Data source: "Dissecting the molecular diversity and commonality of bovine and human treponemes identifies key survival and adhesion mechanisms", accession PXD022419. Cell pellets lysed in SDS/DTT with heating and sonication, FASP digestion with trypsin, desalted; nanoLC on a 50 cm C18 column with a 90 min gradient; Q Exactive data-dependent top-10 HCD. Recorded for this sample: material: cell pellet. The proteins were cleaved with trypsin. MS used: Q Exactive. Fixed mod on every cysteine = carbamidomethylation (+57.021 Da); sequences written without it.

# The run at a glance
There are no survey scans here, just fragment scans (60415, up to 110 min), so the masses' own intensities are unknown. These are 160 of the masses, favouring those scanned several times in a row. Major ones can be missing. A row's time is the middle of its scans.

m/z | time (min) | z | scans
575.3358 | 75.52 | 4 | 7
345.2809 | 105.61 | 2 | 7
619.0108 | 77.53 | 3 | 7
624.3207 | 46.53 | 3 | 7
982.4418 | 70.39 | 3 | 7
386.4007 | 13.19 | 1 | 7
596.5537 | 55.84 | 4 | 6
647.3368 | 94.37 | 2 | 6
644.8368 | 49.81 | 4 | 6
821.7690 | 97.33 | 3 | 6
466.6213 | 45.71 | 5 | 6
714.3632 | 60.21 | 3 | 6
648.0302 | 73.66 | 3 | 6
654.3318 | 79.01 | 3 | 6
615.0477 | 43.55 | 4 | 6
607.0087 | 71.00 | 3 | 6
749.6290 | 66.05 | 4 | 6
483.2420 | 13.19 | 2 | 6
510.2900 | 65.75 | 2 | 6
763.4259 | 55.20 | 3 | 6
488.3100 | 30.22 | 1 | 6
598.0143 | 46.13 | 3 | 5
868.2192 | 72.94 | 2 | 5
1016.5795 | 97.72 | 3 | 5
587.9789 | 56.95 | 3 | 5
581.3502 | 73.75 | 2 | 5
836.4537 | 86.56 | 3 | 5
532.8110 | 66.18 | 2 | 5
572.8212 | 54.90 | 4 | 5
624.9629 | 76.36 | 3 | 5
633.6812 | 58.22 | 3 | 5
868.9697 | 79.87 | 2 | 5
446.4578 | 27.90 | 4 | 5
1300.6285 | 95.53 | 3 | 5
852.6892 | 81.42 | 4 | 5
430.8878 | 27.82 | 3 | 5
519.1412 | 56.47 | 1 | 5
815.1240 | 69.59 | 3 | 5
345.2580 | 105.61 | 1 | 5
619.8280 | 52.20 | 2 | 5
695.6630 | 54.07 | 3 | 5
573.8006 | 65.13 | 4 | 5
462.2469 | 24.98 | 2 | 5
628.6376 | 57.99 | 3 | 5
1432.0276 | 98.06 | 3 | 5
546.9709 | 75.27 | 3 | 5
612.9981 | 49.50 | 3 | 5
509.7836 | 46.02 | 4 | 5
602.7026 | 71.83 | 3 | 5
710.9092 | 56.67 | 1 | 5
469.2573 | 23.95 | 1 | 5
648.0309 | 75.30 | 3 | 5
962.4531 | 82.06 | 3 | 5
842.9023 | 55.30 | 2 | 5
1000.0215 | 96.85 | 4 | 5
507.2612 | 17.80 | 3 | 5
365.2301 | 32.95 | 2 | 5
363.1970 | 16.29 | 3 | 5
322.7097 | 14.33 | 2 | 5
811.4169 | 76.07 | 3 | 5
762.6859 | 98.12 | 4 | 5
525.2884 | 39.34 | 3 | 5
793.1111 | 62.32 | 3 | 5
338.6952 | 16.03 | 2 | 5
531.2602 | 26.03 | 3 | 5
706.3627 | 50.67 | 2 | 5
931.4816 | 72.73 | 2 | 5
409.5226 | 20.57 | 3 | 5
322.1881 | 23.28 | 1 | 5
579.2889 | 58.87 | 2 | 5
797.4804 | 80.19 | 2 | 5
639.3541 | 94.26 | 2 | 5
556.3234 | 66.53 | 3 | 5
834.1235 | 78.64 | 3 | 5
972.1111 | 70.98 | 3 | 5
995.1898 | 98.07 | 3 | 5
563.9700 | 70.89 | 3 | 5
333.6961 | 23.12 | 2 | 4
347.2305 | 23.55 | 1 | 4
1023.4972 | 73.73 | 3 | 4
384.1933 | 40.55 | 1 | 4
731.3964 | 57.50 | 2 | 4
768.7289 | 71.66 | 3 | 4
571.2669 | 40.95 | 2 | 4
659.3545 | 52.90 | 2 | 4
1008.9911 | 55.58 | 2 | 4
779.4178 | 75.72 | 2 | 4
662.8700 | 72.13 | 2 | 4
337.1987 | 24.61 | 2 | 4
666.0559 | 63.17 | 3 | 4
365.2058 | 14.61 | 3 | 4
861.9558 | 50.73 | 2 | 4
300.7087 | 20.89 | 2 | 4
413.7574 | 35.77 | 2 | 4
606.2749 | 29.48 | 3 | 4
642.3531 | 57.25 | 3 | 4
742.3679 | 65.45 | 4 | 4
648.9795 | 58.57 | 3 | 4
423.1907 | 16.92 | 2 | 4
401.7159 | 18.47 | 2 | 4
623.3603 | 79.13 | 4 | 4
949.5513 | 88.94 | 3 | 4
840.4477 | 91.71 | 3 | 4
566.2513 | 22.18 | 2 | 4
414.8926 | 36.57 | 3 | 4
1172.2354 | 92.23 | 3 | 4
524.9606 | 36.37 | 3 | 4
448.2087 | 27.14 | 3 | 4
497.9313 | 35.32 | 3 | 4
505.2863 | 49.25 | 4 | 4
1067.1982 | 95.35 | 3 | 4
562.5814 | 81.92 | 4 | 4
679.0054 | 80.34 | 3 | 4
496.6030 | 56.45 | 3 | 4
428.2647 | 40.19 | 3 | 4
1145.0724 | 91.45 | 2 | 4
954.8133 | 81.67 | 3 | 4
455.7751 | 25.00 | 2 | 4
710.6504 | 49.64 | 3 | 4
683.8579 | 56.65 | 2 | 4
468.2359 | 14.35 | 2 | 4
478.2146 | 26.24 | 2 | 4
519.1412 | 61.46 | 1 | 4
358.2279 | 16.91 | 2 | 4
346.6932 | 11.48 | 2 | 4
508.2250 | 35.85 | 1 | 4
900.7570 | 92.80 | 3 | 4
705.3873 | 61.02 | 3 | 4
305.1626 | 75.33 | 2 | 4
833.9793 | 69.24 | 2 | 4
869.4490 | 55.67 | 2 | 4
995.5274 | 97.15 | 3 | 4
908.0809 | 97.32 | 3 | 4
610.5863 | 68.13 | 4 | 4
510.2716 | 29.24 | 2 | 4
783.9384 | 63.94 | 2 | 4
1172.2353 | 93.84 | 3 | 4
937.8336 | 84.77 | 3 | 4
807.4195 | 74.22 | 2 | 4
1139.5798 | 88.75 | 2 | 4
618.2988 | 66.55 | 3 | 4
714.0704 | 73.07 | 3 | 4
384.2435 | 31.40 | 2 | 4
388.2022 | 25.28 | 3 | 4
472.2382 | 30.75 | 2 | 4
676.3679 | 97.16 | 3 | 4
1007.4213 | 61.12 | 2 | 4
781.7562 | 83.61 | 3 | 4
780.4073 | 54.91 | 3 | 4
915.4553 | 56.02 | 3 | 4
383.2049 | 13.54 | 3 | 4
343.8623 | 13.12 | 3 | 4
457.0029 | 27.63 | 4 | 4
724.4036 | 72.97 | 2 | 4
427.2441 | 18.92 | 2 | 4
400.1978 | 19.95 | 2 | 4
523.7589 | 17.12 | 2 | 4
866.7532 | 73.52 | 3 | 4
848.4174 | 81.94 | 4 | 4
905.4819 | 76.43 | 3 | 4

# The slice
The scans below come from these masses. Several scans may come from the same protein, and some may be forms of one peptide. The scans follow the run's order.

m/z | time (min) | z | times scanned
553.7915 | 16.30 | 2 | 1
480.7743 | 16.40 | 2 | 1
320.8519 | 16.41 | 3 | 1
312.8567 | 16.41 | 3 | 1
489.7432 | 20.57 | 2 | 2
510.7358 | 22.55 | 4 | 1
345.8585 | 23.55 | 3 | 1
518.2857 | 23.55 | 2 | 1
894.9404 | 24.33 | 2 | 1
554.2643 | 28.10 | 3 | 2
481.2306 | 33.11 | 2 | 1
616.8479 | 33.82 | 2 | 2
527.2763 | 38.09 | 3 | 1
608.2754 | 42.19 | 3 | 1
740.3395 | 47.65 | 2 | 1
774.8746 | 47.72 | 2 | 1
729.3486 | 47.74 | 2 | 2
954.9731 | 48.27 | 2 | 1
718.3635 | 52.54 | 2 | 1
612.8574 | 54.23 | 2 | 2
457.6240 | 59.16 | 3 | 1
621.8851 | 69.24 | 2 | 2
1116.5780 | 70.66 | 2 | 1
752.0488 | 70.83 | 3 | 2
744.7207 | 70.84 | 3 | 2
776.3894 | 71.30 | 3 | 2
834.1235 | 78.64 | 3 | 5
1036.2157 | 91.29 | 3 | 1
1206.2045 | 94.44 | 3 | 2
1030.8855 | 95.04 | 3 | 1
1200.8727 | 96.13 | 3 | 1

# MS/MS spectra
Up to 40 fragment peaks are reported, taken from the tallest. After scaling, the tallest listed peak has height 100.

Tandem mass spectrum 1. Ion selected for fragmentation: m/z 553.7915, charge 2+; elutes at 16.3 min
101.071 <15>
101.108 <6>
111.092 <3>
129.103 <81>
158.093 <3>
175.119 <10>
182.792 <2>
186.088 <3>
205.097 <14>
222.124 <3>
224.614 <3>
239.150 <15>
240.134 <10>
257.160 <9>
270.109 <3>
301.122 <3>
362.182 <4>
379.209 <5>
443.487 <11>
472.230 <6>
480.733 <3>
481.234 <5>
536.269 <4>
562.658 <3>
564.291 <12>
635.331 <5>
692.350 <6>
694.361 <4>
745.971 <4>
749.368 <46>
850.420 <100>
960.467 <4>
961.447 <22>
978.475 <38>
Plausible peptides: {"KQTGGAGQFGR": "99%"}
From: Elongation factor G (fusA, A0A0B7GY56, Treponema phagedenis)
Peak annotations:
101.07 → Imm-Q
101.11 → a1
158.09 → y1-NH3
175.12 → y1
186.09 → GQ internal
205.10 → FG internal
239.15 → b2-H2O
240.13 → b2-NH3
257.16 → b2
362.18 → y3-NH3
379.21 → y3
480.73 → y10-H2O^2+
481.23 → y10-NH3^2+
564.29 → y5
635.33 → y6
692.35 → y7
749.37 → y8
850.42 → y9
960.47 → y10-H2O
961.45 → y10-NH3
978.48 → y10

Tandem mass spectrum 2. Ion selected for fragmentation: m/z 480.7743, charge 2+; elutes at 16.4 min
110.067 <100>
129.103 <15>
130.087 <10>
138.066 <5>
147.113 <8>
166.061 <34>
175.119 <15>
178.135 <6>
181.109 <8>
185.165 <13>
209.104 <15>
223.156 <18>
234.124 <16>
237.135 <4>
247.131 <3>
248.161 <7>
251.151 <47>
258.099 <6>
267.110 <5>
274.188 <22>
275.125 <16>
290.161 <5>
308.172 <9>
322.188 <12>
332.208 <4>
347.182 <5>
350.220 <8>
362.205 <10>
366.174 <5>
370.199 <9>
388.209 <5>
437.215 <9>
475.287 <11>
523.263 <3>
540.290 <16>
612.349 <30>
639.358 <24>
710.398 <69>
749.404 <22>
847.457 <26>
Plausible peptides: {"IHAVHEVR": "99%"}
From: Elongation factor G (fusA, A0A0B7GY56, Treponema phagedenis)
Peak annotations:
175.12 → y1
223.16 → a2
251.15 → b2
274.19 → y2
308.17 → HAV internal
322.19 → b3
437.22 → AVHE internal
523.26 → y4-NH3
540.29 → y4
639.36 → y5
710.40 → y6
847.46 → y7
Another precursor seems to contribute: VLHHLNTK, 2+, precursor 481.28. Ions: y1 147.11, y2 248.16, b3 350.22, y3 362.21, y4 475.29, y5 612.35, y6 749.40

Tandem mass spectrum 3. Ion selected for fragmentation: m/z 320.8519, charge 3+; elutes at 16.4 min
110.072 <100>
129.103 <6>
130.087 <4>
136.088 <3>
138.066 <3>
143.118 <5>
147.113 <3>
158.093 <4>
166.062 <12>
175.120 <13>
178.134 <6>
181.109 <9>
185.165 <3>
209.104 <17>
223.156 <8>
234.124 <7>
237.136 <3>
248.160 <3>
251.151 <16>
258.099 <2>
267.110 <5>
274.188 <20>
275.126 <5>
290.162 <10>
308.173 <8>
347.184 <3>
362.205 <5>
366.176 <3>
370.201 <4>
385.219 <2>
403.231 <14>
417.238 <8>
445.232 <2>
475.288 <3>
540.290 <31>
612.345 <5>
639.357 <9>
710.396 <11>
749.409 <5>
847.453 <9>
The same neutral mass as scan 2, at another charge and at about the same time. Recurring here: scan 2's b2, y1, y2, y4, y5, y6 and y7.
Plausible peptides: {"IHAVHEVR": "99%"}
From: Elongation factor G (fusA, A0A0B7GY56, Treponema phagedenis)
Peak annotations:
110.07 → Imm-H
158.09 → y1-NH3
175.12 → y1
181.11 → HA-CO internal
209.10 → HA internal
223.16 → a2
237.14 → VH internal
251.15 → b2
267.11 → HE internal
274.19 → y2
308.17 → HAV internal
347.18 → y6-NH3^2+
366.18 → VHE internal
385.22 → y3-H2O
403.23 → y3
445.23 → HAVH internal
540.29 → y4
639.36 → y5
710.40 → y6
847.45 → y7
Another precursor seems to contribute: VLHHLNTK, 3+, precursor 321.19. Ions: y1 147.11, y2 248.16, y3 362.21, y4 475.29, y5 612.35, y6 749.41

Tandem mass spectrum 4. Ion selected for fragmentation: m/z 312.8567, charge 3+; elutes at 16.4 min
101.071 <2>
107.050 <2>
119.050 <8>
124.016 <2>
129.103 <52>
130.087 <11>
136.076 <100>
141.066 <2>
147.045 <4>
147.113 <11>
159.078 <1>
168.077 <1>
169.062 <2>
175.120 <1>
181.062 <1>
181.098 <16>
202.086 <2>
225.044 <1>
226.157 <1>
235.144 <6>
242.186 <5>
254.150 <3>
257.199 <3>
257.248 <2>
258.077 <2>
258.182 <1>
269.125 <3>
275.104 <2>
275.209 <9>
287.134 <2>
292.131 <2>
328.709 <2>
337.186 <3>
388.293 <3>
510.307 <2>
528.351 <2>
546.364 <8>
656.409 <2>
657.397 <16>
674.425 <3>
Plausible peptides: {"VYQGTLKK": "99%"}
From: Elongation factor G (fusA, A0A0B7GY56, Treponema phagedenis)
Peak annotations:
101.07 → Imm-Q
129.10 → y1-H2O
130.09 → y1-NH3
136.08 → Imm-Y
141.07 → GT-H2O internal
147.11 → y1
159.08 → GT internal
235.14 → a2
242.19 → LK internal
257.20 → y2-H2O
258.18 → y2-NH3
269.13 → QGT-H2O internal
275.21 → y2
287.13 → QGT internal
292.13 → YQ internal
328.71 → y6-H2O^2+
388.29 → y3
528.35 → y5-H2O
546.36 → y5
656.41 → y6-H2O
657.40 → y6-NH3
674.43 → y6

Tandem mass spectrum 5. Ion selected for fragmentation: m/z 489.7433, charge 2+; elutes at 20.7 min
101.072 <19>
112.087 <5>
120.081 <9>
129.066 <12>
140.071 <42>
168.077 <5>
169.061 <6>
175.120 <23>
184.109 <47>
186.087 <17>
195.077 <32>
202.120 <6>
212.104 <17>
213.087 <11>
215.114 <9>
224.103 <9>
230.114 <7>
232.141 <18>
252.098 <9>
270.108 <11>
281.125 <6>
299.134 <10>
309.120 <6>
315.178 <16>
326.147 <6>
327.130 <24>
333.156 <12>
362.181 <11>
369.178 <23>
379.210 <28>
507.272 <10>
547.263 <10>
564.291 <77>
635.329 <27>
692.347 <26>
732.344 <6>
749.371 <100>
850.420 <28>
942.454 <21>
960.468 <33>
Compared with scan 1, the neutral mass is about 128.10 Da lighter. The peaks in common include that scan's y1, y3, y5, y6, y7, y8 and y9.
Plausible peptides: {"QTGGAGQFGR": "99%"}
From: Elongation factor G (fusA, A0A0B7GY56, Treponema phagedenis)
Peak annotations:
101.07 → a1
112.09 → Imm-R-NH3
120.08 → Imm-F
129.07 → GA internal
175.12 → y1
186.09 → GQ internal
202.12 → a2
212.10 → b2-H2O
213.09 → b2-NH3
215.11 → y2-NH3
230.11 → b2
232.14 → y2
270.11 → b3-NH3
326.15 → b4-H2O
327.13 → b4-NH3
333.16 → GQF internal
362.18 → y3-NH3
379.21 → y3
507.27 → y4
547.26 → y5-NH3
564.29 → y5
635.33 → y6
692.35 → y7
732.34 → y8-NH3
749.37 → y8
850.42 → y9

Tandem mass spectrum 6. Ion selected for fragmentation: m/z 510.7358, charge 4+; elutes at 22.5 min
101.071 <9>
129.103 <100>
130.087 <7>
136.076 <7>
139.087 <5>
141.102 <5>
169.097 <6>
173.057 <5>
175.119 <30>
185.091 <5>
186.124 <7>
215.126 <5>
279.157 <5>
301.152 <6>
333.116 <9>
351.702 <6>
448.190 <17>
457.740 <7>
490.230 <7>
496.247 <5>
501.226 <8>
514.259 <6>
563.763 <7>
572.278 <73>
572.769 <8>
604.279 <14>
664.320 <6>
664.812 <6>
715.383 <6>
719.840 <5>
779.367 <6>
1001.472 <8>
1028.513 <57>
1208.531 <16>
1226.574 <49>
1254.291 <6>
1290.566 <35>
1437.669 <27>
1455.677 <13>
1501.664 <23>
Plausible peptides: {"GKDGVGATM(+15.99)DNM(+15.99)ELERER": "90%"}
From: Elongation factor G (fusA, A0A0B7GY56, Treponema phagedenis)
Peak annotations:
169.10 → b2-NH3
175.12 → y1
186.12 → b2
301.15 → b3
351.70 → y5^2+
496.25 → b6-H2O
514.26 → b6
572.28 → y4-NH3
604.28 → y9^2+
1028.51 → y8-CH4SO

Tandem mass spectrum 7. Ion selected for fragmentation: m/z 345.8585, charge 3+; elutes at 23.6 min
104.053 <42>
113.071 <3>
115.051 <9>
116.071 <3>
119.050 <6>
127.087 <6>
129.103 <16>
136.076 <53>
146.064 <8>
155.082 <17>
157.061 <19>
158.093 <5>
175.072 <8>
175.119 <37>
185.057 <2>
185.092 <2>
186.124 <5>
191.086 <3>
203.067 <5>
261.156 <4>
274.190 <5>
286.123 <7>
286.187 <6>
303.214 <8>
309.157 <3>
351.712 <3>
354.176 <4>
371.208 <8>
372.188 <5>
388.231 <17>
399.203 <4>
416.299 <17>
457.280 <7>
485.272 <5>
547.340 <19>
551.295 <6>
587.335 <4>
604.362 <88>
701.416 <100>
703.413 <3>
Plausible peptides: {"KGGELYNVR": "99%"}
From: Elongation factor G (fusA, A0A0B7GY56, Treponema phagedenis)
Peak annotations:
113.07 → b3-H2O^2+
136.08 → Imm-Y
158.09 → y1-NH3
175.12 → y1
186.12 → b2
274.19 → y2
354.18 → b4-H2O
371.21 → y3-NH3
372.19 → b4
388.23 → y3
457.28 → a5
485.27 → b5
551.30 → y4
Another precursor seems to contribute: MSDPGMIKR, 3+, precursor 345.51. Ions: y2 303.21, y3 416.30, y4 547.34, y5 604.36, y6 701.42

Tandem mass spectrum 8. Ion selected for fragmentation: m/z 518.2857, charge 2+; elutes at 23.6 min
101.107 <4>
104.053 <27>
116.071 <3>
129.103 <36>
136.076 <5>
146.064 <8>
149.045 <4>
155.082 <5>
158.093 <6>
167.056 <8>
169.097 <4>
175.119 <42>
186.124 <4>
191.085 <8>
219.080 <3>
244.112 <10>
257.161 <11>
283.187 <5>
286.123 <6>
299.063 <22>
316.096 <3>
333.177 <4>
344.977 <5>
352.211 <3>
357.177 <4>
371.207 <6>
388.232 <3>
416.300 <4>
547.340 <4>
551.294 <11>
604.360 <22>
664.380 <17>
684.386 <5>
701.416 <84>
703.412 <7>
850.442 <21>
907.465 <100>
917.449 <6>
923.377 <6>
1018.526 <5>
Same neutral mass as scan 7, in a different charge state and at about the same time. Shared peaks include that scan's b2, y1, y3 and y4.
Plausible peptides: {"KGGELYNVR": "99%"}
From: Elongation factor G (fusA, A0A0B7GY56, Treponema phagedenis)
Peak annotations:
101.11 → a1
136.08 → Imm-Y
158.09 → y1-NH3
169.10 → b2-NH3
175.12 → y1
186.12 → b2
257.16 → y2-NH3
357.18 → GGEL internal
371.21 → y3-NH3
388.23 → y3
551.29 → y4
664.38 → y5
850.44 → y7
907.47 → y8
Another precursor seems to contribute: MSDPGMIKR, 2+, precursor 517.76. Ions: b2 219.08, y3 416.30, y4 547.34, y5 604.36, y6 701.42

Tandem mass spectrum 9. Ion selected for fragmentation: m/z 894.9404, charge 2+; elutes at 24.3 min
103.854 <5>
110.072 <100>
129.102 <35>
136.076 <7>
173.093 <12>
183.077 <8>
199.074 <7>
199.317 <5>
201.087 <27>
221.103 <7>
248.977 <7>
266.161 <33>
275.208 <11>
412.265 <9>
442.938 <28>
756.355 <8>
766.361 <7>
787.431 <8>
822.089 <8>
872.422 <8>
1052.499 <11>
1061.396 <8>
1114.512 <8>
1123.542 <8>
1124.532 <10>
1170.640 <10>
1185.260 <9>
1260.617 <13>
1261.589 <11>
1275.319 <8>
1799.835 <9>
Plausible peptides: {"EAISQHADFNYTHKK": "90%"}
From: Elongation factor G (fusA, A0A0B7GY56, Treponema phagedenis)
Peak annotations:
110.07 → Imm-H
129.10 → y1-H2O
136.08 → Imm-Y
173.09 → a2
183.08 → b2-H2O
201.09 → b2
266.16 → HK internal
275.21 → y2
412.27 → y3
1052.50 → y8
1123.54 → y9
1260.62 → y10

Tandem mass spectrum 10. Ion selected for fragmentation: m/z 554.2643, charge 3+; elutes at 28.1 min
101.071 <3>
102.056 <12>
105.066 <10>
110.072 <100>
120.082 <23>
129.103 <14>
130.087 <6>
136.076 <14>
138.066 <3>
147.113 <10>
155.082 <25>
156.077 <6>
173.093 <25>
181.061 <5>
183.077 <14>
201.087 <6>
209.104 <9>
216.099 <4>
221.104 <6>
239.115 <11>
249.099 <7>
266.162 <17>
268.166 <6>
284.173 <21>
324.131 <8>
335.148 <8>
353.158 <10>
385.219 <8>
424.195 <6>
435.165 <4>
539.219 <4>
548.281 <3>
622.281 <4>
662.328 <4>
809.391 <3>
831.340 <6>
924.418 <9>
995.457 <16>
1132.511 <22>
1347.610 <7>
Compared with scan 9, this peptide measures about 128.10 Da lighter. Shared peaks include that scan's b2. Moved by the same mass: that scan's y2 to 147.11 (y1 here), y3 to 284.17 (y2 here), y8 to 924.42 (y7 here), y9 to 995.46 (y8 here), y10 to 1132.51 (y9 here).
Plausible peptides: {"EAISQHADFNYTHK": "99%"}
From: Elongation factor G (fusA, A0A0B7GY56, Treponema phagedenis)
Peak annotations:
101.07 → Imm-Q
102.06 → a1
110.07 → Imm-H
120.08 → Imm-F
129.10 → y1-H2O
130.09 → y1-NH3
136.08 → Imm-Y
147.11 → y1
173.09 → a2
183.08 → b2-H2O
201.09 → b2
209.10 → HA internal
216.10 → SQ internal
221.10 → TH-H2O internal
239.12 → TH internal
266.16 → y2-H2O
284.17 → y2
324.13 → HAD internal
335.15 → SQH-H2O internal
353.16 → SQH internal
385.22 → y3
424.20 → SQHA internal
548.28 → y4
622.28 → y10-NH3^2+
662.33 → y5
809.39 → y6
924.42 → y7
995.46 → y8
1132.51 → y9
1347.61 → y11

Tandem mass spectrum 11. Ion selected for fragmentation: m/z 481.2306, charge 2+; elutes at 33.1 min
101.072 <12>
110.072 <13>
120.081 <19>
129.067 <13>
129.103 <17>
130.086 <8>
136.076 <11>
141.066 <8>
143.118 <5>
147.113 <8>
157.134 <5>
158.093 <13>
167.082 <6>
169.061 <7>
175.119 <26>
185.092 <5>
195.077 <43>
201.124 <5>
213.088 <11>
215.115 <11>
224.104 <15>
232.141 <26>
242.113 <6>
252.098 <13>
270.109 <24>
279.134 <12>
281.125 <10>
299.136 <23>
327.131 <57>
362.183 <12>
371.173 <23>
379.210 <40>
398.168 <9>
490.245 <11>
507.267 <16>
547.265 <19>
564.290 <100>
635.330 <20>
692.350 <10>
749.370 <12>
Relative to scan 5, this peptide measures about 17.03 Da lighter. Shared peaks include that scan's y1, y2, y3, y4, y5, y6, y7 and y8. Shifted by that mass: scan 5's b2 to 213.09.
Plausible peptides: {"(-17.03)-QTGGAGQFGR": "99%"}
From: Elongation factor G (fusA, A0A0B7GY56, Treponema phagedenis)
Peak annotations:
101.07 → Imm-Q
120.08 → Imm-F
129.07 → GA internal
158.09 → y1-NH3
175.12 → y1
185.09 → a2
195.08 → b2-H2O
213.09 → b2
215.12 → y2-NH3
232.14 → y2
242.11 → a3
252.10 → b3-H2O
270.11 → b3
299.14 → a4
327.13 → b4
362.18 → y3-NH3
379.21 → y3
398.17 → b5
490.25 → y4-NH3
507.27 → y4
547.27 → y5-NH3
564.29 → y5
635.33 → y6
692.35 → y7
749.37 → y8

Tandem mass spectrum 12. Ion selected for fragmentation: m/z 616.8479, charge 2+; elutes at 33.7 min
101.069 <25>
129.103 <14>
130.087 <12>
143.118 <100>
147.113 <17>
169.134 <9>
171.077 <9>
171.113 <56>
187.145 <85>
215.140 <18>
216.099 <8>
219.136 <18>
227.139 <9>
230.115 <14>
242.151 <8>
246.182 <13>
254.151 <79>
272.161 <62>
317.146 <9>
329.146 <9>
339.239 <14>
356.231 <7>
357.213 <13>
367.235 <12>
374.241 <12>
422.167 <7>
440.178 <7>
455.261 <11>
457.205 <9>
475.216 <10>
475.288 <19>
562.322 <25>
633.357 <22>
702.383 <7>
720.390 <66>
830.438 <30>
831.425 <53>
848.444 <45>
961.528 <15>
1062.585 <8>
Plausible peptides: {"GITIQSASTQVK": "99%"}
From: Elongation factor G (fusA, A0A0B7GY56, Treponema phagedenis)
Peak annotations:
129.10 → y1-H2O
130.09 → y1-NH3
143.12 → a2
147.11 → y1
171.11 → b2
187.15 → IT-CO internal
215.14 → IT internal
216.10 → QS internal
230.12 → TQ internal
242.15 → IQ internal
246.18 → y2
254.15 → b3-H2O
272.16 → b3
317.15 → STQ internal
356.23 → y3-H2O
357.21 → y3-NH3
367.24 → b4-H2O
374.24 → y3
475.29 → y4
562.32 → y5
633.36 → y6
702.38 → y7-H2O
720.39 → y7
830.44 → y8-H2O
831.43 → y8-NH3
848.44 → y8
961.53 → y9
1062.59 → y10

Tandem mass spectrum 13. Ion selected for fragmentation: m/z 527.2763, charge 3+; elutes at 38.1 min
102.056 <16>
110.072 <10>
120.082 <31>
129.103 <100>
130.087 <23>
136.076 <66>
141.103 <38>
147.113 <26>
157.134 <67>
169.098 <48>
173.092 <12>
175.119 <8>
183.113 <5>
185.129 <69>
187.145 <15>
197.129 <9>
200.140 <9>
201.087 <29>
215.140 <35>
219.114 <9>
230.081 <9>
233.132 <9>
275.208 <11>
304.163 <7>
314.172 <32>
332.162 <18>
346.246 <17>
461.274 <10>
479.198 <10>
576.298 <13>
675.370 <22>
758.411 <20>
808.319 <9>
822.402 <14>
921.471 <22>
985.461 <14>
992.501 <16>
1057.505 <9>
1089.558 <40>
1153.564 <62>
Plausible peptides: {"LAEIPAYM(+15.99)VDDAKK": "99%"}
From: Elongation factor G (fusA, A0A0B7GY56, Treponema phagedenis)
Peak annotations:
102.06 → Imm-E
129.10 → y1-H2O
130.09 → y1-NH3
136.08 → Imm-Y
141.10 → PA-CO internal
147.11 → y1
157.13 → a2
169.10 → PA internal
173.09 → AE-CO internal
185.13 → b2
200.14 → AK internal
201.09 → AE internal
275.21 → y2
314.17 → b3
332.16 → PAY internal
346.25 → y3
461.27 → y4
479.20 → PAYM(+15.99) internal
576.30 → y5
675.37 → y6
758.41 → b7
822.40 → y7
921.47 → y8-CH4SO
985.46 → y8
992.50 → y9-CH4SO
1089.56 → y10-CH4SO
1153.56 → y10

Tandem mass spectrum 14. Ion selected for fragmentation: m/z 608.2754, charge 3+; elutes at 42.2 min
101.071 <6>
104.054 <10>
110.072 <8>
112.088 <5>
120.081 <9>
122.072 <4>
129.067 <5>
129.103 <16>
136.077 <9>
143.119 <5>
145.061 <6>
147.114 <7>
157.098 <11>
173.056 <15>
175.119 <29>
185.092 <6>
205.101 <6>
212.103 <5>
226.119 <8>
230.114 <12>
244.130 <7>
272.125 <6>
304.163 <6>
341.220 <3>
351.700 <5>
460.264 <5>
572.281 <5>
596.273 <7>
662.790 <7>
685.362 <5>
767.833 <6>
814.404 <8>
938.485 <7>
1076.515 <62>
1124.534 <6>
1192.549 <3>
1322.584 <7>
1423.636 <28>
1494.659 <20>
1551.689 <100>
Plausible peptides: {"DGVGATMDNMELERER": "99%"}
From: Elongation factor G (fusA, A0A0B7GY56, Treponema phagedenis)
Peak annotations:
101.07 → GA-CO internal
104.05 → Imm-M
112.09 → Imm-R-NH3
129.07 → GA internal
129.10 → GV-CO internal
145.06 → a2
157.10 → GV internal
173.06 → b2
175.12 → y1
212.10 → GAT-H2O internal
230.11 → GAT internal
244.13 → a3
272.13 → b3
304.16 → y2
351.70 → y5^2+
460.26 → y3
572.28 → y4-NH3
596.27 → y9^2+
685.36 → y5-NH3
767.83 → y13-NH3^2+
814.40 → y6-NH3
1076.52 → y8
1322.58 → y10
1423.64 → y11
1494.66 → y12
1551.69 → y13

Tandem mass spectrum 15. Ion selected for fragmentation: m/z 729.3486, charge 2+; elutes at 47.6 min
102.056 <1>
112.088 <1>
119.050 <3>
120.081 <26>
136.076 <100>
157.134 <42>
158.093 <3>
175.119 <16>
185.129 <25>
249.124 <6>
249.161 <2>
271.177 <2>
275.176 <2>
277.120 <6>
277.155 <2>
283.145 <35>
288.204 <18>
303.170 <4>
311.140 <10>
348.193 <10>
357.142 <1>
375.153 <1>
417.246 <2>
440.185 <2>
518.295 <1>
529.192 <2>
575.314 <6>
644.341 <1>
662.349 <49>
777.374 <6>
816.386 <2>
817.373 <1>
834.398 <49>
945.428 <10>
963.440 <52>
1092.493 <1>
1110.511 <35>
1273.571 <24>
Plausible peptides: {"AIYFEGDSGTELR": "50%", "ALYFEGDSGTELR": "50%"}
From: Elongation factor G (fusA, A0A0B7GY56, Treponema phagedenis)
Peak annotations, assuming the first:
102.06 → Imm-E
112.09 → Imm-R-NH3
120.08 → Imm-F
136.08 → Imm-Y
157.13 → a2
158.09 → y1-NH3
175.12 → y1
185.13 → b2
249.12 → FE-CO internal
249.16 → IY-CO internal
271.18 → y2-NH3
277.12 → FE internal
277.16 → IY internal
283.15 → YF-CO internal
288.20 → y2
311.14 → YF internal
348.19 → b3
375.15 → SGTE internal
417.25 → y3
440.19 → YFE internal
518.30 → y4
575.31 → y5
644.34 → y6-H2O
662.35 → y6
777.37 → y7
816.39 → y8-H2O
817.37 → y8-NH3
834.40 → y8
945.43 → y9-H2O
963.44 → y9
1092.49 → y10-H2O
1110.51 → y10
1273.57 → y11

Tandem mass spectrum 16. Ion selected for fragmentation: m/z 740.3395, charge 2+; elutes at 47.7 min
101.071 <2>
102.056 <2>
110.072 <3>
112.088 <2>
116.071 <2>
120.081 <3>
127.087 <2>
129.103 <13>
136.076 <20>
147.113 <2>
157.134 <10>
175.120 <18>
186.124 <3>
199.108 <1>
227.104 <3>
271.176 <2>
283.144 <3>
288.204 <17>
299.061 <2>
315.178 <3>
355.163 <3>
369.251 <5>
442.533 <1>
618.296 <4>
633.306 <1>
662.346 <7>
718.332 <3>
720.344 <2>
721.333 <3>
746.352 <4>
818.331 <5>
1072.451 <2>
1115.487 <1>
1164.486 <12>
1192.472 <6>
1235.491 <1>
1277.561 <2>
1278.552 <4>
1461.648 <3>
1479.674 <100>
Plausible peptides: unassigned

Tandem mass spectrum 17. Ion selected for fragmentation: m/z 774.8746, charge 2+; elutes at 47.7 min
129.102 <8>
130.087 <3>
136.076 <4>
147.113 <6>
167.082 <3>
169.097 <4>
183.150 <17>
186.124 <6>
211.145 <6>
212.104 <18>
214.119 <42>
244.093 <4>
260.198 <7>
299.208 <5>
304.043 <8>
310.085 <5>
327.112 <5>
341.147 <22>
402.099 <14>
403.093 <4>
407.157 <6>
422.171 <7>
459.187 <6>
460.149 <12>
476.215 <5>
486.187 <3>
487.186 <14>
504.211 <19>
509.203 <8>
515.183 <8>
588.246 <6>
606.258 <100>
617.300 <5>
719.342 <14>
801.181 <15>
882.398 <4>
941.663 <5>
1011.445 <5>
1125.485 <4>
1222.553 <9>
Plausible peptides: {"GGVIPNEYIPSCDK": "99%"}
From: Elongation factor G (fusA, A0A0B7GY56, Treponema phagedenis)
Peak annotations:
129.10 → y1-H2O
130.09 → y1-NH3
136.08 → Imm-Y
147.11 → y1
183.15 → IP-CO internal
186.12 → a3
211.15 → IP internal
212.10 → PN internal
214.12 → b3
244.09 → NE internal
341.15 → PNE internal
407.16 → NEY internal
422.17 → y3
460.15 → PSCD internal
504.21 → PNEY internal
509.20 → y4
588.25 → y5-H2O
606.26 → y5
719.34 → y6
882.40 → y7
1011.45 → y8
1125.49 → y9
1222.55 → y10

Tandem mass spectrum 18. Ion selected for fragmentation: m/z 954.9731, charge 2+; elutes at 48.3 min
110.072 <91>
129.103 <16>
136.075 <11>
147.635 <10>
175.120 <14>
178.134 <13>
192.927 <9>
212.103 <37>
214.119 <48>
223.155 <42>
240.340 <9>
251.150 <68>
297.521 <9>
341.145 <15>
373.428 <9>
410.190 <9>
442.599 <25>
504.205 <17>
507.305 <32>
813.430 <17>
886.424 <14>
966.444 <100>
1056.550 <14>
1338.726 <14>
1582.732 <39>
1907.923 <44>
Compared with scan 17, this peptide measures about 360.20 Da heavier. Recurring here: that scan's b3. Shifted by that mass: that scan's y1 to 507.31 (y4 here), y5 to 966.44 (y8 here), y10 to 1582.73 (y13 here).
Plausible peptides: {"GGVIPNEYIPSCDKGFR": "90%"}
From: Elongation factor G (fusA, A0A0B7GY56, Treponema phagedenis)
Peak annotations:
136.08 → Imm-Y
175.12 → y1
214.12 → b3
341.15 → PNE internal
507.31 → y4
966.44 → y8
1582.73 → y13

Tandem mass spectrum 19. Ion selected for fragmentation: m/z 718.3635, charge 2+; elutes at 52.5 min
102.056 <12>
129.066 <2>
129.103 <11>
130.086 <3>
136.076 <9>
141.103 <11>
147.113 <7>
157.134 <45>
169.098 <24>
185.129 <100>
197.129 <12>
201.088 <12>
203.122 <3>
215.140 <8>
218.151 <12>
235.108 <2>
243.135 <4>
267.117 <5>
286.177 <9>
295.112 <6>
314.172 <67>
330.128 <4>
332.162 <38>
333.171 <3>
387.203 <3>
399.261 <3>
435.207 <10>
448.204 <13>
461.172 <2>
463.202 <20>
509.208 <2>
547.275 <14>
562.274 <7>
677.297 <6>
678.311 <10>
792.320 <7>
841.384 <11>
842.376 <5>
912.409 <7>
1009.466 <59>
Compared with scan 13, the neutral mass is about 144.09 Da lighter. Shared peaks include that scan's b2, b3 and y1. Shifted by that mass: that scan's y7 to 678.31 (y6 here), y8 to 841.38 (y7 here), y10 to 1009.47 (y9 here).
Plausible peptides: {"LAEIPAYMVDDAK": "99%"}
From: Elongation factor G (fusA, A0A0B7GY56, Treponema phagedenis)
Peak annotations:
102.06 → Imm-E
129.10 → y1-H2O
130.09 → y1-NH3
136.08 → Imm-Y
141.10 → PA-CO internal
147.11 → y1
157.13 → a2
169.10 → PA internal
185.13 → b2
201.09 → AE internal
215.14 → EI-CO internal
218.15 → y2
235.11 → AY internal
243.14 → EI internal
267.12 → YM-CO internal
286.18 → a3
295.11 → YM internal
314.17 → b3
330.13 → VDD internal
332.16 → PAY internal
448.20 → y4
461.17 → MVDD internal
463.20 → PAYM internal
509.21 → YMVD internal
547.28 → y5
562.27 → PAYMV internal
677.30 → PAYMVD internal
678.31 → y6
841.38 → y7
912.41 → y8
1009.47 → y9

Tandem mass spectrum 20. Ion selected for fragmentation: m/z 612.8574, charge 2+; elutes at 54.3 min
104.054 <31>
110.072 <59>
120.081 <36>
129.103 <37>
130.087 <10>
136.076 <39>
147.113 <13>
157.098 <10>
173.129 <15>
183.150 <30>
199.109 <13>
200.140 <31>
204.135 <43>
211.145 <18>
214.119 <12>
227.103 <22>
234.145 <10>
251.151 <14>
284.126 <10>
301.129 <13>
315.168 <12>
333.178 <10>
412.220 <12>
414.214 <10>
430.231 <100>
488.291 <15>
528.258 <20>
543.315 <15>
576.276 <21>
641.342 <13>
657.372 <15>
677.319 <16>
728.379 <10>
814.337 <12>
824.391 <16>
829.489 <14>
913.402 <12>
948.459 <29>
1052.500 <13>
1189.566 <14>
Plausible peptides: {"ANPIVLEPIMK": "90%"}
From: Elongation factor G (fusA, A0A0B7GY56, Treponema phagedenis)
Peak annotations:
104.05 → Imm-M
129.10 → y1-H2O
130.09 → y1-NH3
147.11 → y1
488.29 → y4
829.49 → y7
Another precursor seems to contribute: VGDFDLHEVFTGGGGNSK, 3+, precursor 612.63. Ions: b2 157.10, y2 234.15, y7 576.28, y8 677.32, y9 824.39, b8 913.40, y11 1052.50, y12 1189.57

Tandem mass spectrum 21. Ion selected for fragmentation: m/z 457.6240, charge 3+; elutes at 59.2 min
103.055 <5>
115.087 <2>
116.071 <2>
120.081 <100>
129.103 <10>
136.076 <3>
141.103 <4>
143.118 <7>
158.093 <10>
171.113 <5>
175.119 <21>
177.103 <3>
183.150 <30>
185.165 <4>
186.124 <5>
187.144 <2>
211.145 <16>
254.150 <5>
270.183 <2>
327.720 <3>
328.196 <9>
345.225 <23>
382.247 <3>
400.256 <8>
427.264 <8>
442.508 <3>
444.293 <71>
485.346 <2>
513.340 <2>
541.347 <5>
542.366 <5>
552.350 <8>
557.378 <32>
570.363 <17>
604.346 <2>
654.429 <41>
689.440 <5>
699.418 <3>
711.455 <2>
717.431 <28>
Plausible peptides: {"KGTLIGFPIVGIR": "99%"}
From: Elongation factor G (fusA, A0A0B7GY56, Treponema phagedenis)
Peak annotations:
120.08 → Imm-F
143.12 → IG-CO internal
158.09 → y1-NH3
171.11 → IG internal
175.12 → y1
183.15 → PI-CO internal
186.12 → b2
211.15 → PI internal
270.18 → IVG internal
327.72 → y6^2+
328.20 → y3-NH3
345.23 → y3
382.25 → b4-H2O
400.26 → b4
427.26 → y4-NH3
444.29 → y4
485.35 → a5
513.34 → b5
542.37 → a6
552.35 → b6-H2O
557.38 → y5
570.36 → b6
654.43 → y6
689.44 → a7
699.42 → b7-H2O
717.43 → b7

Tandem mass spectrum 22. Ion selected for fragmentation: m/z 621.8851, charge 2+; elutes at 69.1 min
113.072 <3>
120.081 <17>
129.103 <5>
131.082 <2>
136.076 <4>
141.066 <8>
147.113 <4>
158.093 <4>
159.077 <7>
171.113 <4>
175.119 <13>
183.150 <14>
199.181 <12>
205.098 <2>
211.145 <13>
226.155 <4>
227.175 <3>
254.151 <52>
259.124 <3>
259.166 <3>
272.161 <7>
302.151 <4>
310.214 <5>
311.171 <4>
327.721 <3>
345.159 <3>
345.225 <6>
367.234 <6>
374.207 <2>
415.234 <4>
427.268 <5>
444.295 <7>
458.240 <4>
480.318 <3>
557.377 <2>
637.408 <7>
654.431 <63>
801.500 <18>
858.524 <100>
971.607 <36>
Against scan 21, this peptide measures about 128.09 Da lighter. The peaks in common include scan 21's y1, y3, y4, y5, y6 and y6^2+. Moved by the same mass: scan 21's b4 to 272.16 (b3 here).
Plausible peptides: {"GTLIGFPIVGIR": "99%"}
From: Elongation factor G (fusA, A0A0B7GY56, Treponema phagedenis)
Peak annotations:
120.08 → Imm-F
131.08 → a2
141.07 → b2-H2O
158.09 → y1-NH3
159.08 → b2
171.11 → IG internal
175.12 → y1
183.15 → PI-CO internal
199.18 → LI-CO internal
205.10 → GF internal
211.15 → PI internal
227.18 → LI internal
254.15 → b3-H2O
272.16 → b3
302.15 → GFP internal
310.21 → PIV internal
327.72 → y6^2+
345.23 → y3
367.23 → b4-H2O
415.23 → IGFP internal
427.27 → y4-NH3
444.30 → y4
480.32 → PIVGI internal
557.38 → y5
637.41 → y6-NH3
654.43 → y6
801.50 → y7
858.52 → y8
971.61 → y9

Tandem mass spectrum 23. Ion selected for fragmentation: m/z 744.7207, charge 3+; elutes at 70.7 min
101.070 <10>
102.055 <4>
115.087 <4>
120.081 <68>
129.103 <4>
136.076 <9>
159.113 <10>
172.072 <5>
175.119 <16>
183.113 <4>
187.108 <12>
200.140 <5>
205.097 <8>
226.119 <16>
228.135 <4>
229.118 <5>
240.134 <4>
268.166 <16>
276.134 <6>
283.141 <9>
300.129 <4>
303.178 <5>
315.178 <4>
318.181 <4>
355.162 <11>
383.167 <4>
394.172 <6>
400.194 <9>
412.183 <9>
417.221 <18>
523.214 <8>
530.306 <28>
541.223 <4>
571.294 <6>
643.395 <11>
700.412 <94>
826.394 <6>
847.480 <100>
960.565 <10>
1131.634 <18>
Plausible peptides: {"VSVEGPQEFQGNIFGLINQR": "99%"}
From: Elongation factor G (fusA, A0A0B7GY56, Treponema phagedenis)
Peak annotations:
101.07 → Imm-Q
102.06 → Imm-E
120.08 → Imm-F
159.11 → a2
172.07 → GN internal
175.12 → y1
187.11 → b2
200.14 → NI-CO internal
205.10 → FG internal
226.12 → PQ internal
228.14 → NI internal
229.12 → VE internal
268.17 → b3-H2O
276.13 → FQ internal
283.14 → GPQ internal
300.13 → QGN internal
303.18 → y2
318.18 → IFG internal
355.16 → PQE internal
400.19 → y3-NH3
412.18 → EGPQ internal
417.22 → y3
530.31 → y4
643.40 → y5
700.41 → y6
826.39 → b8
847.48 → y7
960.57 → y8
1131.63 → y10

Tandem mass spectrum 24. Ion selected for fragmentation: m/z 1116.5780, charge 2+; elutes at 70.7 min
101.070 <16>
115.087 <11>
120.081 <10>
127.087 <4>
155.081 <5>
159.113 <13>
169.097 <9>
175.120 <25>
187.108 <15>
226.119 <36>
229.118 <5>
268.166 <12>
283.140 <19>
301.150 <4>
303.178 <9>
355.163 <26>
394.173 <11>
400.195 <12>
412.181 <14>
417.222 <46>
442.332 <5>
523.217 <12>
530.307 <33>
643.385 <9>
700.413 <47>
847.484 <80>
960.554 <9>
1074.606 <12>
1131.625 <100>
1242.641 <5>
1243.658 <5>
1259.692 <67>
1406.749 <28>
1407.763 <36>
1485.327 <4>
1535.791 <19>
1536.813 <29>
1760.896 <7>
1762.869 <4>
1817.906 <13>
Same neutral mass as scan 23, in a different charge state and at about the same time. Shared peaks include that scan's y2, y3, y4, y5, y6, y7, y8 and y10.
Plausible peptides: {"VSVEGPQEFQGNIFGLINQR": "99%"}
From: Elongation factor G (fusA, A0A0B7GY56, Treponema phagedenis)
Peak annotations:
101.07 → Imm-Q
120.08 → Imm-F
127.09 → GP-CO internal
155.08 → GP internal
159.11 → a2
169.10 → b2-H2O
175.12 → y1
187.11 → b2
226.12 → PQ internal
229.12 → VE internal
268.17 → b3-H2O
283.14 → GPQ internal
303.18 → y2
355.16 → PQE internal
400.20 → y3-NH3
412.18 → EGPQ internal
417.22 → y3
530.31 → y4
643.39 → y5
700.41 → y6
847.48 → y7
960.55 → y8
1074.61 → y9
1131.63 → y10
1242.64 → y11-NH3
1259.69 → y11
1406.75 → y12
1407.76 → y12 M+1
1535.79 → y13
1760.90 → y15
1817.91 → y16

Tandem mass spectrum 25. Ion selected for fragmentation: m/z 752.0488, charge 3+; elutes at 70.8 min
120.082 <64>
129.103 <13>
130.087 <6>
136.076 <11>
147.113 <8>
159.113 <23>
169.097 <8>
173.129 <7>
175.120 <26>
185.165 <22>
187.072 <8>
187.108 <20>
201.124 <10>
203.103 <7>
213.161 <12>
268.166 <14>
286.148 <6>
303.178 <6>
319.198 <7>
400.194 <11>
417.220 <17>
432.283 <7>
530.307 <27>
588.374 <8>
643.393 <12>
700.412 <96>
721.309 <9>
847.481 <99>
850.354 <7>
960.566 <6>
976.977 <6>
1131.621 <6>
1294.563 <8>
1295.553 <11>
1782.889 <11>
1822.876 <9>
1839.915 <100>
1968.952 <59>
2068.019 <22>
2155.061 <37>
Relative to scan 24, this peptide measures about 21.98 Da heavier. Shared peaks include scan 24's y2, y3, y4, y5, y6, y7, y8 and y10. Moved by the same mass: that scan's y15 to 1782.89, y16 to 1839.92.
Plausible peptides: {"VSVEGPQEFQGNIFGLINQR with a sodium ion in place of a proton (+21.982 Da) (unlocalised)": "90%"}
From: Elongation factor G (fusA, A0A0B7GY56, Treponema phagedenis)
Peak annotations:
120.08 → Imm-F
159.11 → a2
169.10 → b2-H2O
175.12 → y1
187.07 → EG internal
187.11 → b2
268.17 → b3-H2O
286.15 → y2-NH3
303.18 → y2
400.19 → y3-NH3
417.22 → y3
530.31 → y4
643.39 → y5
700.41 → y6
847.48 → y7
960.57 → y8
1131.62 → y10
1294.56 → b12
1782.89 → y15
1822.88 → y16-NH3
1839.92 → y16
1968.95 → y17
2068.02 → y18
2155.06 → y19

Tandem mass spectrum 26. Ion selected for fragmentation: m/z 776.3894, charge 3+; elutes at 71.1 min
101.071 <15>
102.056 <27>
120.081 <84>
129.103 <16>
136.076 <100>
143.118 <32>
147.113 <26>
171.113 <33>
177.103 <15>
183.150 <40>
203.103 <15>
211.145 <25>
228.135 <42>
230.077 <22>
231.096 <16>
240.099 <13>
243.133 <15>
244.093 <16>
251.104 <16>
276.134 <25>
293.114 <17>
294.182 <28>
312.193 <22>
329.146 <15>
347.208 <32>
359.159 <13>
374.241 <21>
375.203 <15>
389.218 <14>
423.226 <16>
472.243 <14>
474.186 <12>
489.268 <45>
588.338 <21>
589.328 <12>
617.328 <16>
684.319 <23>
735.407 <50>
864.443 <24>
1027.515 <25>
Plausible peptides: {"VAGFIEPITEQDYEFVDNIK": "99%"}
From: Elongation factor G (fusA, A0A0B7GY56, Treponema phagedenis)
Peak annotations:
101.07 → Imm-Q
102.06 → Imm-E
120.08 → Imm-F
129.10 → y1-H2O
136.08 → Imm-Y
143.12 → a2
147.11 → y1
171.11 → b2
183.15 → PI-CO internal
203.10 → TE-CO internal
211.15 → PI internal
228.14 → b3
230.08 → DN internal
231.10 → TE internal
243.13 → IE internal
244.09 → QD internal
276.13 → AGF internal
293.11 → YE internal
294.18 → PIT-H2O internal
312.19 → PIT internal
329.15 → VDN internal
347.21 → a4
359.16 → TEQ internal
374.24 → y3
375.20 → b4
389.22 → AGFI internal
472.24 → y4-NH3
474.19 → TEQD internal
489.27 → y4
588.34 → y5
617.33 → b6
684.32 → PITEQD internal
735.41 → y6
864.44 → y7
1027.52 → y8

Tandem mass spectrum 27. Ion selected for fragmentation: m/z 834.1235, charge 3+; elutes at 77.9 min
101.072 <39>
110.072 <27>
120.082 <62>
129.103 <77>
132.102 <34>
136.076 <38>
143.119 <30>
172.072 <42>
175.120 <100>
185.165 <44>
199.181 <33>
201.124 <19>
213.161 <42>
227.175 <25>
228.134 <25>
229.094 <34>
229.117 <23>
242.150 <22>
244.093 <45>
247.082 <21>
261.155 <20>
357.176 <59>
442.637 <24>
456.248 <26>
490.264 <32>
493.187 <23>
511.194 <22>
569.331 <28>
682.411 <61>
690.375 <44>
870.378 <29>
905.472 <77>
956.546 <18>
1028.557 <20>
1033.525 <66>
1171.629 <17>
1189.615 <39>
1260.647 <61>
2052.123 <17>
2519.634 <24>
Plausible peptides: {"VLDGAILVLCSVAGVQSQSITVDR": "90%"}
From: Elongation factor G (fusA, A0A0B7GY56, Treponema phagedenis)
Peak annotations:
101.07 → Imm-Q
175.12 → y1
185.17 → a2
199.18 → IL-CO internal
201.12 → SI internal
213.16 → b2
227.18 → IL internal
228.13 → VQ internal
229.12 → LD internal
242.15 → GAI internal
244.09 → DGA internal
357.18 → LDGA internal
456.25 → b5
490.26 → y4
569.33 → b6
682.41 → b7
690.38 → y6
905.47 → y8
1033.53 → y9
1189.62 → y11
1260.65 → y12

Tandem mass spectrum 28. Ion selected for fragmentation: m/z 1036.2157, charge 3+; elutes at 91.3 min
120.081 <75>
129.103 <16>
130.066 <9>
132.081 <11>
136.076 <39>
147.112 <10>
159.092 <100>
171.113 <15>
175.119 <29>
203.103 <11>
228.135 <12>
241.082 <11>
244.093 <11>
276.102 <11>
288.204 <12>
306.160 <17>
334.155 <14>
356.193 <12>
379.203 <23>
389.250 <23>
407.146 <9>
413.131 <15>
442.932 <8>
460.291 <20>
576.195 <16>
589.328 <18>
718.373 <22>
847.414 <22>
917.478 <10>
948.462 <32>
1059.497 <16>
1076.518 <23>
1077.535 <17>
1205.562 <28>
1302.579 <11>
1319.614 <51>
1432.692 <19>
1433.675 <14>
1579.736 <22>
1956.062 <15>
Plausible peptides: {"LGLNAYM(+15.99)MQLPIGLEDKLEGVVDLVTMK": "35%", "LGLNAYMM(+15.99)QLPIGLEDKLEGVVDLVTMK": "25%", "something unlisted": "40%"}
From: Elongation factor G (fusA, A0A0B7GY56, Treponema phagedenis), if the peptide is right
Peak annotations, assuming the first:
129.10 → y1-H2O
136.08 → Imm-Y
147.11 → y1
171.11 → b2
379.20 → y3
1956.06 → y18
Another precursor seems to contribute: EEGDYASESFLIWFINEQTEEEATLR, 3+, precursor 1036.15. Ions: y1 175.12, y2 288.20, y3 389.25, y4 460.29, y5 589.33, y6 718.37, y7 847.41, y8 948.46, y9 1076.52, y10 1205.56, y11 1319.61, y12 1432.69

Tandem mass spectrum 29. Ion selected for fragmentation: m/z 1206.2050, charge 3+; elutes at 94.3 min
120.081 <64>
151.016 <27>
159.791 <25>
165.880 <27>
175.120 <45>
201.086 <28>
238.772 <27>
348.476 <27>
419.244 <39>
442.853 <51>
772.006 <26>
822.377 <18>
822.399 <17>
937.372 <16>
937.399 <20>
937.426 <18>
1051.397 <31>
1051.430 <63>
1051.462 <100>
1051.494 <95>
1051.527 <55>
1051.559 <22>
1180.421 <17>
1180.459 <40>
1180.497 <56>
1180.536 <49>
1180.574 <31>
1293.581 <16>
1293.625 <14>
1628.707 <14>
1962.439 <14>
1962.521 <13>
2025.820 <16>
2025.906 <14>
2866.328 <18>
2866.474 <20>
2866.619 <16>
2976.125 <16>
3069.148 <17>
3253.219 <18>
Plausible peptides: {"YREEMLDAASM(+15.99)FSDELAEAFLEGTETEDMIR via the M+1 peak": "60%", "something unlisted": "40%"}
From: Elongation factor G (fusA, A0A0B7GY56, Treponema phagedenis), if the peptide is right
Peak annotations:
120.08 → Imm-F
175.12 → y1
419.24 → y3
822.38 → b6
937.40 → b7
1051.46 → y9
1180.50 → y10
1293.58 → y11

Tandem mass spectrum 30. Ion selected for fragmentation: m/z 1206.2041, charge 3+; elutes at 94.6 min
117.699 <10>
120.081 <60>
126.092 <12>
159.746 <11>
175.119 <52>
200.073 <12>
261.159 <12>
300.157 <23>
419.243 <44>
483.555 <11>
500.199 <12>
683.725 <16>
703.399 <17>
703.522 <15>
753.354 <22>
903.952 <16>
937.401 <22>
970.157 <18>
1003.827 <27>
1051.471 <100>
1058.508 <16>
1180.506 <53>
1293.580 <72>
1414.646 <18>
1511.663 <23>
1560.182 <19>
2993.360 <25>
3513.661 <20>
Plausible peptides: {"YREEMLDAASM(+15.99)FSDELAEAFLEGTETEDMIR via the M+1 peak": "60%", "something unlisted": "40%"}
From: Elongation factor G (fusA, A0A0B7GY56, Treponema phagedenis), if the peptide is right
Peak annotations:
120.08 → Imm-F
175.12 → y1
261.16 → FL internal
419.24 → y3
937.40 → b7
1051.47 → y9
1180.51 → y10
1293.58 → y11

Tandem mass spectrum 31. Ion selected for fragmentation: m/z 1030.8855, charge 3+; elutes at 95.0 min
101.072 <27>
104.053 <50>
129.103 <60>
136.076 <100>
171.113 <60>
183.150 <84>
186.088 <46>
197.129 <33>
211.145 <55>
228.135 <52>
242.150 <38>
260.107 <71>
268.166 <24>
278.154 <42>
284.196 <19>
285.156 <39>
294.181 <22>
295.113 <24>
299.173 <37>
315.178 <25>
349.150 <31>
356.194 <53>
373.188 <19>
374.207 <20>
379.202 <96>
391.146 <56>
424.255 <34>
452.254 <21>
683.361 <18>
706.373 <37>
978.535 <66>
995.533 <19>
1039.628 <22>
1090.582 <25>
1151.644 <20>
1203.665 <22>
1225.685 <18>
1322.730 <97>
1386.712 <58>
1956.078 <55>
Plausible peptides: {"LGLNAYMMQLPIGLEDKLEGVVDLVTMK": "90%"}
From: Elongation factor G (fusA, A0A0B7GY56, Treponema phagedenis)
Peak annotations:
101.07 → Imm-Q
104.05 → Imm-M
129.10 → y1-H2O
136.08 → Imm-Y
171.11 → b2
268.17 → PIG internal
278.15 → y2
284.20 → b3
285.16 → GLN internal
299.17 → LNA internal
349.15 → NAY internal
356.19 → GLNA internal
373.19 → MQL internal
379.20 → y3
391.15 → MMQ internal
452.25 → b5-NH3
706.37 → y6
978.54 → y18^2+
1090.58 → y10
1203.67 → y11
1956.08 → y18

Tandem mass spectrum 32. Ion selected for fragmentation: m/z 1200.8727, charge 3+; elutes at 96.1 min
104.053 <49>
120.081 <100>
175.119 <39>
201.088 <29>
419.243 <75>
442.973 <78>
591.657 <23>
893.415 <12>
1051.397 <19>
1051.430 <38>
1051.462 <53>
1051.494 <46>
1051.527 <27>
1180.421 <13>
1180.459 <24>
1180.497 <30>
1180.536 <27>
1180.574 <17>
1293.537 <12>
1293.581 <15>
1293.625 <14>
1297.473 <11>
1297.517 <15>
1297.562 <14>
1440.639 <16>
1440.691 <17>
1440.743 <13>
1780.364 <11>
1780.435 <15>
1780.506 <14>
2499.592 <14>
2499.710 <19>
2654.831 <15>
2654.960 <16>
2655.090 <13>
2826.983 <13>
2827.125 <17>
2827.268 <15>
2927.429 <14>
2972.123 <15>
Plausible peptides: {"YREEMLDAASMFSDELAEAFLEGTETEDMIR via the M+1 peak": "90%"}
From: Elongation factor G (fusA, A0A0B7GY56, Treponema phagedenis)
Peak annotations:
104.05 → Imm-M
120.08 → Imm-F
175.12 → y1
419.24 → y3
893.42 → y7
1051.46 → y9
1180.50 → y10
1293.58 → y11
1297.56 → b11
1440.69 → y12

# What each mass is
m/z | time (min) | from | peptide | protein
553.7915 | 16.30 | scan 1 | KQTGGAGQFGR | fusA
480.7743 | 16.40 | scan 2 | IHAVHEVR | fusA
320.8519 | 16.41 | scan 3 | IHAVHEVR | fusA
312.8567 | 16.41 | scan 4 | VYQGTLKK | fusA
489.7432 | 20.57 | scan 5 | QTGGAGQFGR | fusA
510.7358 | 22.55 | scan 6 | GKDGVGATM(+15.99)DNM(+15.99)ELERER | fusA
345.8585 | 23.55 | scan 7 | KGGELYNVR | fusA
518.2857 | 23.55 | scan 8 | KGGELYNVR | fusA
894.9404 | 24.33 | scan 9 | EAISQHADFNYTHKK | fusA
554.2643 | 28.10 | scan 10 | EAISQHADFNYTHK | fusA
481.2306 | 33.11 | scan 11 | (-17.03)-QTGGAGQFGR | fusA
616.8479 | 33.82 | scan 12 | GITIQSASTQVK | fusA
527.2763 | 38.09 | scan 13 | LAEIPAYM(+15.99)VDDAKK | fusA
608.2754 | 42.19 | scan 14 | DGVGATMDNMELERER | fusA
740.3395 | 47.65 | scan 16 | no label | -
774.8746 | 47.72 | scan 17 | GGVIPNEYIPSCDK | fusA
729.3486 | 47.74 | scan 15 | AIYFEGDSGTELR (I or L uncertain) | fusA
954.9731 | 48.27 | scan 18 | GGVIPNEYIPSCDKGFR | fusA
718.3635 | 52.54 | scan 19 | LAEIPAYMVDDAK | fusA
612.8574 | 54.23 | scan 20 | ANPIVLEPIMK | fusA
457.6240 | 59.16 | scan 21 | KGTLIGFPIVGIR | fusA
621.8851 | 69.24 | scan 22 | GTLIGFPIVGIR | fusA
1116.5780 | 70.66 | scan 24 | VSVEGPQEFQGNIFGLINQR | fusA
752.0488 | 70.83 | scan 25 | VSVEGPQEFQGNIFGLINQR with a sodium ion in place of a proton (+21.982 Da); the site is not settled | fusA
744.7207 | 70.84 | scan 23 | VSVEGPQEFQGNIFGLINQR | fusA
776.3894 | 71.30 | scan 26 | VAGFIEPITEQDYEFVDNIK | fusA
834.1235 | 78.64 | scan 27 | VLDGAILVLCSVAGVQSQSITVDR | fusA
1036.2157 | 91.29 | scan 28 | LGLNAYM(+15.99)MQLPIGLEDKLEGVVDLVTMK (only a guess) | fusA, if the peptide is right
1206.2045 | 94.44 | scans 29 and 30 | YREEMLDAASM(+15.99)FSDELAEAFLEGTETEDMIR via the M+1 peak (uncertain) | fusA, if the peptide is right
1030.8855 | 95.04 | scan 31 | LGLNAYMMQLPIGLEDKLEGVVDLVTMK | fusA
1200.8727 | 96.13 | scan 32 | YREEMLDAASMFSDELAEAFLEGTETEDMIR via the M+1 peak | fusA

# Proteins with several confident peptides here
- Scans 1, 2, 3, 4, 5, 6, 7, 8, 9, 10, 11, 12, 13, 14, 15, 17, 18, 19, 20, 21, 22, 23, 24, 25, 26, 27, 31 and 32: 23 peptides of Elongation factor G (fusA, A0A0B7GY56, Treponema phagedenis). These scans cover residues 35-72, 99-122, 156-241, 328-343, 481-542, 547-559 and 592-622 of its 695 residues. Scans 28, 29 and 30 may belong here too.